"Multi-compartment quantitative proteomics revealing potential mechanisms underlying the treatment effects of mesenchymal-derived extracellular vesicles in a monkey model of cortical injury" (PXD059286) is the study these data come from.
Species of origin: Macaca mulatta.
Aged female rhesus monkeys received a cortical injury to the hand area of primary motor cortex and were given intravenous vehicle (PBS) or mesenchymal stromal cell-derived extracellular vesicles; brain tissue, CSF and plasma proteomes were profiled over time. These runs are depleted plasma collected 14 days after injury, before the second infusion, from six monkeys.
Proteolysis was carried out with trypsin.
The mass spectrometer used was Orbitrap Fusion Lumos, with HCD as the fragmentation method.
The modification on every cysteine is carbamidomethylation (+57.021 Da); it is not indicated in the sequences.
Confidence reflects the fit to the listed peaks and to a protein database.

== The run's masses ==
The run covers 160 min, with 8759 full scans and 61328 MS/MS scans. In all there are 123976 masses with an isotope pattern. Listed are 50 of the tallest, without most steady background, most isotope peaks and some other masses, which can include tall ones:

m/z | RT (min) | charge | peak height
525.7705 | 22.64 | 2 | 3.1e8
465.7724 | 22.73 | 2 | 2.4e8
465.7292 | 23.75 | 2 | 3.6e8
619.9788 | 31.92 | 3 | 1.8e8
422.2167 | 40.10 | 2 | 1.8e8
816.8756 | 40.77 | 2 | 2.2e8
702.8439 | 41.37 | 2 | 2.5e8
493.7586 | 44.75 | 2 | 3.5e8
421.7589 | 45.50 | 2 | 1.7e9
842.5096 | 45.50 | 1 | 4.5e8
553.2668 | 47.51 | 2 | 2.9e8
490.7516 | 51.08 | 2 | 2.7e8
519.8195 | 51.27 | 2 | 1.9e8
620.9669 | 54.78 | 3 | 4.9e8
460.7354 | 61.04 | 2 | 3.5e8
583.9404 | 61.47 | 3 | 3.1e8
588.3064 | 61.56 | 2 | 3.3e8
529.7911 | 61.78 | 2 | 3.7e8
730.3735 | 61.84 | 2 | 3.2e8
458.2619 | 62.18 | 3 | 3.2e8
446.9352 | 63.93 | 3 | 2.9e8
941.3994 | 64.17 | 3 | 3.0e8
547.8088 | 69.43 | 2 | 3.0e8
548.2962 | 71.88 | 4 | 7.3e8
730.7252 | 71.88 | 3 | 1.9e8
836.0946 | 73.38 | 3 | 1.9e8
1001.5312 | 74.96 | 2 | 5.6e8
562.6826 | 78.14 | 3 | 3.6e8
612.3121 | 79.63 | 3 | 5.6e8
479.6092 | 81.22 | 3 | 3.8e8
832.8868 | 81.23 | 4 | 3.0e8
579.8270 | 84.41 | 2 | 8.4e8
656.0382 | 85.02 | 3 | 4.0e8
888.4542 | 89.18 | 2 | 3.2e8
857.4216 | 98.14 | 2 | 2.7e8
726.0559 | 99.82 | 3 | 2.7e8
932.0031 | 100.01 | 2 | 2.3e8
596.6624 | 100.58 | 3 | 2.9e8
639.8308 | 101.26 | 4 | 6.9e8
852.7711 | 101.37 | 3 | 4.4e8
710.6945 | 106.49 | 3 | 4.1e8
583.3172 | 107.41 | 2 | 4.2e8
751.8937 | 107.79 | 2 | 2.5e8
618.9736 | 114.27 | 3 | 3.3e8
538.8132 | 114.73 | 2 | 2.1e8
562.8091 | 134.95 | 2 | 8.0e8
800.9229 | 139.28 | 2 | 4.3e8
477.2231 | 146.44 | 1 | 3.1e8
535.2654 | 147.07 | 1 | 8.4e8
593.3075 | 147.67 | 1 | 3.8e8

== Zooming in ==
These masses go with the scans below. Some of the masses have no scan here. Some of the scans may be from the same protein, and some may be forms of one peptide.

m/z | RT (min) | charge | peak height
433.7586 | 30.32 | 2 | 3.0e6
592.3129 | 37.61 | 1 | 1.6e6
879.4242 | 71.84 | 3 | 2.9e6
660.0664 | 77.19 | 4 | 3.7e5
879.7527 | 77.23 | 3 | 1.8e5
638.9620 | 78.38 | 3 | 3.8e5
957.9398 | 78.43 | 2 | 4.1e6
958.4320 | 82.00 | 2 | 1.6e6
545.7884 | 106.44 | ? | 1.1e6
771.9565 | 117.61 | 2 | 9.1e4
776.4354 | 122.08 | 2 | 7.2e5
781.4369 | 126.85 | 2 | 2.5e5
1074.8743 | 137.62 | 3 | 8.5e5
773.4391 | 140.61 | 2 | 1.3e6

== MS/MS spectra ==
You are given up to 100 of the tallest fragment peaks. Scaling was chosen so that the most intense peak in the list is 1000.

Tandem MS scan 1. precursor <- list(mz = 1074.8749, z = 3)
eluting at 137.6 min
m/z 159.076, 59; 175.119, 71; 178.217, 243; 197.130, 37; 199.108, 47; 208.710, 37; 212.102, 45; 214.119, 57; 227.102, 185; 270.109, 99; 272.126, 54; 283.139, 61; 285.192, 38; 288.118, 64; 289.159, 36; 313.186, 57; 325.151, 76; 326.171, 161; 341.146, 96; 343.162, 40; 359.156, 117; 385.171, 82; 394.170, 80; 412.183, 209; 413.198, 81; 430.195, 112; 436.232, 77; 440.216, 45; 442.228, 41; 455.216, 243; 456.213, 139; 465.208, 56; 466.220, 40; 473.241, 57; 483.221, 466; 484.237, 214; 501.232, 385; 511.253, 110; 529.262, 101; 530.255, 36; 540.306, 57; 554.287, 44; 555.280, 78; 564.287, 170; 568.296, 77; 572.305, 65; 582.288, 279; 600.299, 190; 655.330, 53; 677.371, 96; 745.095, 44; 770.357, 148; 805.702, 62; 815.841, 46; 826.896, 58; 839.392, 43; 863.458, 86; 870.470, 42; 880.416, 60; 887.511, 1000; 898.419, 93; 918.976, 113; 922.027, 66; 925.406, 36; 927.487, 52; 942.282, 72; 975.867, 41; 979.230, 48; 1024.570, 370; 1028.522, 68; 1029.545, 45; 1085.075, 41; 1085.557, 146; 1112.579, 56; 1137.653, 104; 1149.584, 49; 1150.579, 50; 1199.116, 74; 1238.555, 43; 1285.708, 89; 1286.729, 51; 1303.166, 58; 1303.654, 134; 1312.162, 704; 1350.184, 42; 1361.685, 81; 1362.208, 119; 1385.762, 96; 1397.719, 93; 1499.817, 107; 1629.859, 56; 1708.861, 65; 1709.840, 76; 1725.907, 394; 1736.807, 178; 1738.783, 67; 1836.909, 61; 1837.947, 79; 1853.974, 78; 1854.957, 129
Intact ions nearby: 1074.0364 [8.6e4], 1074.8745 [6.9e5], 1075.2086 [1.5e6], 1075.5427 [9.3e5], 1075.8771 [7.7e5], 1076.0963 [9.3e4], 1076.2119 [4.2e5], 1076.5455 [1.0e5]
Annotated peaks:
- 175.119: y1
- 289.159: y2
- 436.232: y3
- 564.287: y4
- 677.371: y5
- 887.511: y7
- 1024.570: y8
- 1137.653: y9
- 1385.762: y11
- 1499.817: y12
- 1725.907: y14
- 863.458: y14++
- 1853.974: y15
- 927.487: y15++
- 1028.522: y17++
- 1085.075: y18++
- 1149.584: y19++
- 1199.116: y20++
- 1312.162: y22++
- 1361.685: y23++
- 159.076: b2
- 288.118: b3
- 359.156: b4
- 430.195: b5
- 501.232: b6
- 600.299: b7
- 870.470: y7-NH3
- 1708.861: y14-NH3
- 918.976: y15-NH3++
- 1303.166: y22-H2O++
- 1303.654: y22-NH3++
- 270.109: b3-H2O
- 341.146: b4-H2O
- 412.183: b5-H2O
- 483.221: b6-H2O
- 582.288: b7-H2O
- 572.305: a7
- 197.130: VP internal
- 199.108: PE-CO internal
- 214.119: AAA internal
- 227.102: PE internal
- 272.126: EAA internal
- 313.186: AAAV internal
- 326.171: VPE internal
- 343.162: EAAA internal
- 455.216: PEVE internal
- 568.296: PEVEL internal
- 655.330: PEVELS internal
Rank 1: GTEAAAVPEVELSDQPENTFLHPIIQFNR
Est. probability: 99%
Close rivals: n/a

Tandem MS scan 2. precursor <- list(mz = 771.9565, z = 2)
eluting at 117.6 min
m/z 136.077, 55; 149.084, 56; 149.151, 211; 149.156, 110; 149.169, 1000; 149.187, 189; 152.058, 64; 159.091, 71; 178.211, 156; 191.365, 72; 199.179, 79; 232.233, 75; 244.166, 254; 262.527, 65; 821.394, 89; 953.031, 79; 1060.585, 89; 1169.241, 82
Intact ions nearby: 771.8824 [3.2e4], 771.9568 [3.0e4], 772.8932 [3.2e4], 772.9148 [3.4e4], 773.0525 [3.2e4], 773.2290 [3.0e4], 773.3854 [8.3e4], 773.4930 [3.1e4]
Annotated peaks:
- 244.166: y2
- 1060.585: y9
- 199.179: a2
- 159.091: immonium W
Rank 1: LLQKGWVDLFVPK
Est. probability: 60%
Close rivals: n/a

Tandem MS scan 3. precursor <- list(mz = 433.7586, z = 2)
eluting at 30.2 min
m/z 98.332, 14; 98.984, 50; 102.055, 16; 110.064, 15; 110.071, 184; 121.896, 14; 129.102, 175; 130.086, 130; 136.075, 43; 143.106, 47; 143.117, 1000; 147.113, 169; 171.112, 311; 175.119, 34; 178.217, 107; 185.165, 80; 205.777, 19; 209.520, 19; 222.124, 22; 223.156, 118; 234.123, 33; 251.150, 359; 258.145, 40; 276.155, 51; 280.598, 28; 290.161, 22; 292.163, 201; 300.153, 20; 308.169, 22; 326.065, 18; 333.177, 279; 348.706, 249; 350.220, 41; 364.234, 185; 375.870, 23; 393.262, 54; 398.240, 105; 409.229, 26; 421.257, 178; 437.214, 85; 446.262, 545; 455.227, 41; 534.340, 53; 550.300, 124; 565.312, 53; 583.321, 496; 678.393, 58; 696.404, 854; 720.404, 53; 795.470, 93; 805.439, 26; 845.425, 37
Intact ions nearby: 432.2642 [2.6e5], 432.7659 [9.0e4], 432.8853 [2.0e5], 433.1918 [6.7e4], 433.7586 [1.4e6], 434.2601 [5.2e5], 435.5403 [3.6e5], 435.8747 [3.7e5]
Annotated peaks:
- 147.113: y1
- 276.155: y2
- 333.177: y3
- 446.262: y4
- 583.321: y5
- 292.163: y5++
- 696.404: y6
- 348.706: y6++
- 795.470: y7
- 398.240: y7++
- 171.112: b2
- 421.257: b4
- 534.340: b5
- 720.404: b7
- 129.102: y1-H2O
- 130.086: y1-NH3
- 258.145: y2-H2O
- 565.312: y5-H2O
- 678.393: y6-H2O
- 143.117: a2
- 393.262: a4
- 223.156: LH-CO internal
- 251.150: LH internal
- 350.220: VLH internal
- 364.234: LHI internal
- 437.214: HIGE internal
- 102.055: immonium E
- 110.071: immonium H
Rank 1: AVLHIGEK
Est. probability: 99%
Close rivals: n/a

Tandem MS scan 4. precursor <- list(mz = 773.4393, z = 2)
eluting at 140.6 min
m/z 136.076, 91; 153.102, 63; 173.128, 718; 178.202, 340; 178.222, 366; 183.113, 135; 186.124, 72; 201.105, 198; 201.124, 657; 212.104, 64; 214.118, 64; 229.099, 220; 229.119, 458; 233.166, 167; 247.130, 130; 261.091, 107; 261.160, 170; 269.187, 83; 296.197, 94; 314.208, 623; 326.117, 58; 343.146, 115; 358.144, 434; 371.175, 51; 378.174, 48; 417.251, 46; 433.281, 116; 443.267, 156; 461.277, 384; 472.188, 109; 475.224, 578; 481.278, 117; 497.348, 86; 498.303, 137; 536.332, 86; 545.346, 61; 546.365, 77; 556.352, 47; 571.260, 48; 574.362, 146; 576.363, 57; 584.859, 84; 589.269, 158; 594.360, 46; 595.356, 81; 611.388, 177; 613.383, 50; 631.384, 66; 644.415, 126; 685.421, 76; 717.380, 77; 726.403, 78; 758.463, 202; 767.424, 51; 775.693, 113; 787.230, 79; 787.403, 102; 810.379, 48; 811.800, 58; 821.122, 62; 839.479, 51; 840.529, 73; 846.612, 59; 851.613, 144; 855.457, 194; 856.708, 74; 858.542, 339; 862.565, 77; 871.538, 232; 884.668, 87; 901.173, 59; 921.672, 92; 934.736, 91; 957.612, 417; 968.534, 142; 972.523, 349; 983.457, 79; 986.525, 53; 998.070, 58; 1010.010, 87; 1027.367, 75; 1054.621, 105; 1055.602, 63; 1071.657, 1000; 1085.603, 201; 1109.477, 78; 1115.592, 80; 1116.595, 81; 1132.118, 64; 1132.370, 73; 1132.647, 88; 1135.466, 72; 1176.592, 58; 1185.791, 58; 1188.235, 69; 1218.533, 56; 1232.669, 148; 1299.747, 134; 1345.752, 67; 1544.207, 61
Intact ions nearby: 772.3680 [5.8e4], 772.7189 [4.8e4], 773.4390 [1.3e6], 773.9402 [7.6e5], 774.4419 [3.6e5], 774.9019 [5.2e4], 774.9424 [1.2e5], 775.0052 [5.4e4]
Annotated peaks:
- 247.130: y2
- 378.174: y3
- 475.224: y4
- 589.269: y5
- 787.403: y7
- 972.523: y9
- 1085.603: y10
- 1232.669: y11
- 1345.752: y12
- 201.124: b2
- 314.208: b3
- 461.277: b4
- 574.362: b5
- 631.384: b6
- 858.542: b8
- 957.612: b9
- 1071.657: b10
- 536.332: b10++
- 584.859: b11++
- 1299.747: b12
- 229.119: y2-H2O
- 571.260: y5-H2O
- 183.113: b2-H2O
- 296.197: b3-H2O
- 443.267: b4-H2O
- 556.352: b5-H2O
- 840.529: b8-H2O
- 1054.621: b10-NH3
- 173.128: a2
- 433.281: a4
- 546.365: a5
- 186.124: GK internal
- 201.105: PM-CO internal
- 212.104: NP internal
- 214.118: VN internal
- 229.099: PM internal
- 233.166: LF-CO internal
- 261.091: ME internal
- 261.160: LF internal
- 343.146: NPM internal
- 358.144: PME internal
- 472.188: NPME internal
Rank 1: SILFLGKVVNPMEV
Est. probability: 99%
Close rivals: n/a

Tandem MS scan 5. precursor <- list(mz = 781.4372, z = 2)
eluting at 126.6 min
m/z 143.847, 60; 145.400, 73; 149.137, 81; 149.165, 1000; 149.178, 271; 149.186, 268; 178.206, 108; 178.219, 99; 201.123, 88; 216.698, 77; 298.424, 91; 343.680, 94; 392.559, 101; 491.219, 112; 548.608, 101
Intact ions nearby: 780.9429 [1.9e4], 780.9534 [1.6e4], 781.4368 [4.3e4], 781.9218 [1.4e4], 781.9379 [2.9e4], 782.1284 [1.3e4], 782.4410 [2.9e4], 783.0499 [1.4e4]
Annotated peaks:
- 491.219: y4
- 201.123: b2
Rank 1: SILFLGKVVNPM[+15.9949]EV
Est. probability: 60%
Close rivals: n/a

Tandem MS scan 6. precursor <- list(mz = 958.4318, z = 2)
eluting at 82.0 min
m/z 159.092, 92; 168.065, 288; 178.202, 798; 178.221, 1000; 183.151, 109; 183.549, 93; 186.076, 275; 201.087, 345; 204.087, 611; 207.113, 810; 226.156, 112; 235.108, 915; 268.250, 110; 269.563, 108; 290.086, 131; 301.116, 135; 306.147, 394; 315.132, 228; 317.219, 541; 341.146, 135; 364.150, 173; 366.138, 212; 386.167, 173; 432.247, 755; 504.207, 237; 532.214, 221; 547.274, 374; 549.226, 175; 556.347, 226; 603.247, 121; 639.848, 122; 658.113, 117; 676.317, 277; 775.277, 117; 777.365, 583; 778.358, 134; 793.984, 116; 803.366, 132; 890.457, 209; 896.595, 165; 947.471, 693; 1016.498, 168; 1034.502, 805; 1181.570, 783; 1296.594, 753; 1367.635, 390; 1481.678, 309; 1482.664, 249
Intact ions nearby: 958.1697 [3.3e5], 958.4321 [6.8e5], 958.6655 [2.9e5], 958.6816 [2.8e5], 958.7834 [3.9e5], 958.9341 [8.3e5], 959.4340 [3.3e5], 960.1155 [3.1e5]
Annotated peaks:
- 317.219: y3
- 432.247: y4
- 547.274: y5
- 676.317: y6
- 777.365: y7
- 890.457: y8
- 947.471: y9
- 1034.502: y10
- 1181.570: y11
- 1296.594: y12
- 1367.635: y13
- 1481.678: y14
- 235.108: b2
- 306.147: b3
- 549.226: b5
- 1016.498: y10-H2O
- 603.247: b6-NH3
- 207.113: a2
- 201.087: AE internal
- 301.116: NAD internal
- 315.132: AEN internal
- 364.150: YAE internal
- 386.167: AENA internal
Rank 1: AYAENADFSGLTEDN[+0.9840]GLK
Est. probability: 99%
Close rivals: n/a

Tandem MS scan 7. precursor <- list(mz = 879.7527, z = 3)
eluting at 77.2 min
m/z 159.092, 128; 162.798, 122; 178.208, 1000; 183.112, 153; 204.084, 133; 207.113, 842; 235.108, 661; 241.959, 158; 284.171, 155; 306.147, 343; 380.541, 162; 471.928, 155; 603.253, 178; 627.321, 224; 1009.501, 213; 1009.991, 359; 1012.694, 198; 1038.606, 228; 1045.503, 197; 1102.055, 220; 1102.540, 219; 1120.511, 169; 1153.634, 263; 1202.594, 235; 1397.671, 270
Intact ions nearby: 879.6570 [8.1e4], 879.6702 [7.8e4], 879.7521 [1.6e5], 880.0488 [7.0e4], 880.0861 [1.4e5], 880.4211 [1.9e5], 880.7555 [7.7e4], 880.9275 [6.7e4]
Compared with scan 6, this peptide measures about 721.39 Da heavier. Recurring here: that scan's b2 and b3. Shifted by that mass: scan 6's y3 to 1038.606 (y10 here), y4 to 1153.634 (y11 here).
Annotated peaks:
- 284.171: y2
- 627.321: y6
- 1038.606: y10
- 1153.634: y11
- 1009.501: y19++
- 235.108: b2
- 306.147: b3
- 207.113: a2
Rank 1: AYAENADFSGLTEDN[+0.9840]GLKLSNAAHK
Est. probability: 90%
Close rivals: n/a

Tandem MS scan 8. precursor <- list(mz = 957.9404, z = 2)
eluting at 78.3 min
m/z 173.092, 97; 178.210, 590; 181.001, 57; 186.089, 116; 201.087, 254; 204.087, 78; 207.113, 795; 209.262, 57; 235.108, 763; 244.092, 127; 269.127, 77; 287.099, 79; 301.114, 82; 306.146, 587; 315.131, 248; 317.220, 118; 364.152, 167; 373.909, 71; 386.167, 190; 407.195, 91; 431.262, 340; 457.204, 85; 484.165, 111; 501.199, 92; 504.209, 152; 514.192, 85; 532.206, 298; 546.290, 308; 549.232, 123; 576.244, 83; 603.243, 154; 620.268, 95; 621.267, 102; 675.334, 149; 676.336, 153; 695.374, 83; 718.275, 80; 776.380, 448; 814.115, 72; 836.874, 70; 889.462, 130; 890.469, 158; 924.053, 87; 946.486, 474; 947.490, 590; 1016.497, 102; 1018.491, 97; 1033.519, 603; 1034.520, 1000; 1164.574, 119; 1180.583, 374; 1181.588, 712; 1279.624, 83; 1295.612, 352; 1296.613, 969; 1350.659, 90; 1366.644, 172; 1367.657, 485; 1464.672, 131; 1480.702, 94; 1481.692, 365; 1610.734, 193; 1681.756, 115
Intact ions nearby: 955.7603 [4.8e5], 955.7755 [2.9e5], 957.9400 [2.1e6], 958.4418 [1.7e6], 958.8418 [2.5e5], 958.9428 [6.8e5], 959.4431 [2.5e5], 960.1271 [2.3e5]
Relative to scan 6, this peptide measures about 0.98 Da lighter. The peaks in common include that scan's b2, b3, b5 and y3. Moved by the same mass: scan 6's y4 to 431.262, y5 to 546.290, y6 to 675.334, y7 to 776.380, y8 to 889.462.
Annotated peaks:
- 317.220: y3
- 431.262: y4
- 546.290: y5
- 675.334: y6
- 776.380: y7
- 889.462: y8
- 946.486: y9
- 1033.519: y10
- 1180.583: y11
- 1295.612: y12
- 1366.644: y13
- 1480.702: y14
- 235.108: b2
- 306.146: b3
- 549.232: b5
- 620.268: b6
- 1016.497: y10-NH3
- 532.206: b5-NH3
- 603.243: b6-NH3
- 718.275: b7-NH3
- 207.113: a2
- 173.092: AE-CO internal
- 186.089: NA internal
- 201.087: AE internal
- 244.092: EN internal
- 287.099: DNG internal
- 301.114: NAD internal
- 315.131: AEN internal
- 364.152: YAE internal
- 386.167: AENA internal
Rank 1: AYAENADFSGLTEDNGLK
Est. probability: 99%
Close rivals: n/a

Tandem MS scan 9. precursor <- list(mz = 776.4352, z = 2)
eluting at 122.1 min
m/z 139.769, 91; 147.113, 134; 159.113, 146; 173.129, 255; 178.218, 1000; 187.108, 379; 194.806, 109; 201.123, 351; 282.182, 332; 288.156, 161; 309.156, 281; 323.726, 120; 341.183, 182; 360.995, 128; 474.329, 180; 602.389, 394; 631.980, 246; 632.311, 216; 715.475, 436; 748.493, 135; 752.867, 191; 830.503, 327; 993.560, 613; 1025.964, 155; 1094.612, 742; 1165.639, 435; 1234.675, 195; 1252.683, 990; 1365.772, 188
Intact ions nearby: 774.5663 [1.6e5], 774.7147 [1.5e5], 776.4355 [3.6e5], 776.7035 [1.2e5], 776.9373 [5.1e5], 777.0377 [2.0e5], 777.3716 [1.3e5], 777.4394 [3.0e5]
Annotated peaks:
- 147.113: y1
- 474.329: y4
- 602.389: y6
- 715.475: y7
- 830.503: y8
- 993.560: y9
- 1094.612: y10
- 1165.639: y11
- 1252.683: y12
- 1365.772: y13
- 187.108: b2
- 1234.675: y12-H2O
- 282.182: b3-H2O
- 159.113: a2
- 173.129: SI-CO internal
- 201.123: SI internal
- 288.156: SIS internal
Rank 1: VSISATYDLGATLLK
Est. probability: 99%
Close rivals: n/a

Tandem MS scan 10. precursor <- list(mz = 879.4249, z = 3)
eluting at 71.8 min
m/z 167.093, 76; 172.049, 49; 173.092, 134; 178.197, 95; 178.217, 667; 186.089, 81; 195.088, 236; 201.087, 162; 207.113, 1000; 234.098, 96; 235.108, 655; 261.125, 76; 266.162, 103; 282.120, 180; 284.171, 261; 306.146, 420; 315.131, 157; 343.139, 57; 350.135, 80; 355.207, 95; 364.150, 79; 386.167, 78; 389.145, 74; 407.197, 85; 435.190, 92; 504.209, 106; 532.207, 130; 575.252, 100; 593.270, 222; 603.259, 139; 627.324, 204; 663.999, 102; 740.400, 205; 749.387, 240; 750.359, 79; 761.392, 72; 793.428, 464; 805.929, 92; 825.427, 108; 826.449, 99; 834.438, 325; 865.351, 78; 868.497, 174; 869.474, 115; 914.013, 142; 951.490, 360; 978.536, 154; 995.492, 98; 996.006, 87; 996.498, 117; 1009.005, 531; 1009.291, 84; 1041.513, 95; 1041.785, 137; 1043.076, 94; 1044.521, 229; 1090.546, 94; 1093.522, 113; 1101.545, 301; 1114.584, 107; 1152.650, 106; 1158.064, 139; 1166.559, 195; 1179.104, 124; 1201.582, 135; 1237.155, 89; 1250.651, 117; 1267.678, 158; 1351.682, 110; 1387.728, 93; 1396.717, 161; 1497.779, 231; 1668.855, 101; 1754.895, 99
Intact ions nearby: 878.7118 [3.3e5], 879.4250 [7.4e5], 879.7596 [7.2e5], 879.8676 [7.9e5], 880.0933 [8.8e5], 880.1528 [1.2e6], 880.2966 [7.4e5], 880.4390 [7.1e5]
Relative to scan 7, this peptide measures about 0.98 Da lighter. The peaks in common include that scan's b2, b3, y2 and y6. Shifted by that mass, divided by the ion's charge: scan 7's y11 to 1152.650, y19++ to 1009.005.
Annotated peaks:
- 284.171: y2
- 355.207: y3
- 627.324: y6
- 740.400: y7
- 868.497: y8
- 1152.650: y11
- 1267.678: y12
- 1396.717: y13
- 1497.779: y14
- 749.387: y14++
- 805.929: y15++
- 834.438: y16++
- 1754.895: y17
- 951.490: y18++
- 1009.005: y19++
- 1044.521: y20++
- 1101.545: y21++
- 1201.582: y23++
- 235.108: b2
- 306.146: b3
- 435.190: b4
- 266.162: y2-H2O
- 1250.651: y12-NH3
- 825.427: y16-H2O++
- 532.207: b5-NH3
- 207.113: a2
- 173.092: AE-CO internal
- 186.089: NA internal
- 201.087: AE internal
- 315.131: AEN internal
- 350.135: DFS internal
- 364.150: YAE internal
- 386.167: AENA internal
Rank 1: AYAENADFSGLTEDNGLKLSNAAHK
Est. probability: 99%
Close rivals: n/a

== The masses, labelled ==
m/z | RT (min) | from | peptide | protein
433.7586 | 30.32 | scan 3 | AVLHIGEK | SERPINA7
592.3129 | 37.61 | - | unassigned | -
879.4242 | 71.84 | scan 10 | AYAENADFSGLTEDNGLKLSNAAHK | SERPINA7
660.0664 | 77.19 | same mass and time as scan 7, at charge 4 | AYAENADFSGLTEDN[+0.9840]GLKLSNAAHK | SERPINA7
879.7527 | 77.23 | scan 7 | AYAENADFSGLTEDN[+0.9840]GLKLSNAAHK | SERPINA7
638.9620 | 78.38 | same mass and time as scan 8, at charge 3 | AYAENADFSGLTEDNGLK | SERPINA7
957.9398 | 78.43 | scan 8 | AYAENADFSGLTEDNGLK | SERPINA7
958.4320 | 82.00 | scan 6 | AYAENADFSGLTEDN[+0.9840]GLK | SERPINA7
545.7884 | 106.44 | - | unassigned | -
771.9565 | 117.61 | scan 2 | LLQKGWVDLFVPK (uncertain) | SERPINA7, if the peptide is right
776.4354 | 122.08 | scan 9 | VSISATYDLGATLLK | SERPINA7
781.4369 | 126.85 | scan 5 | SILFLGKVVNPM[+15.9949]EV (uncertain) | SERPINA7, if the peptide is right
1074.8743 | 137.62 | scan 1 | GTEAAAVPEVELSDQPENTFLHPIIQFNR | SERPINA7
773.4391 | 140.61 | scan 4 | SILFLGKVVNPMEV | SERPINA7

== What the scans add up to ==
- Scans 1, 3, 4, 6, 7, 8, 9 and 10: 6 peptides of Alpha-1-antitrypsin (SERPINA7, F7DIN9). These scans cover residues 308-322, 328-389 and 402-415 of its 415 residues. Scans 2 and 5 may belong here too.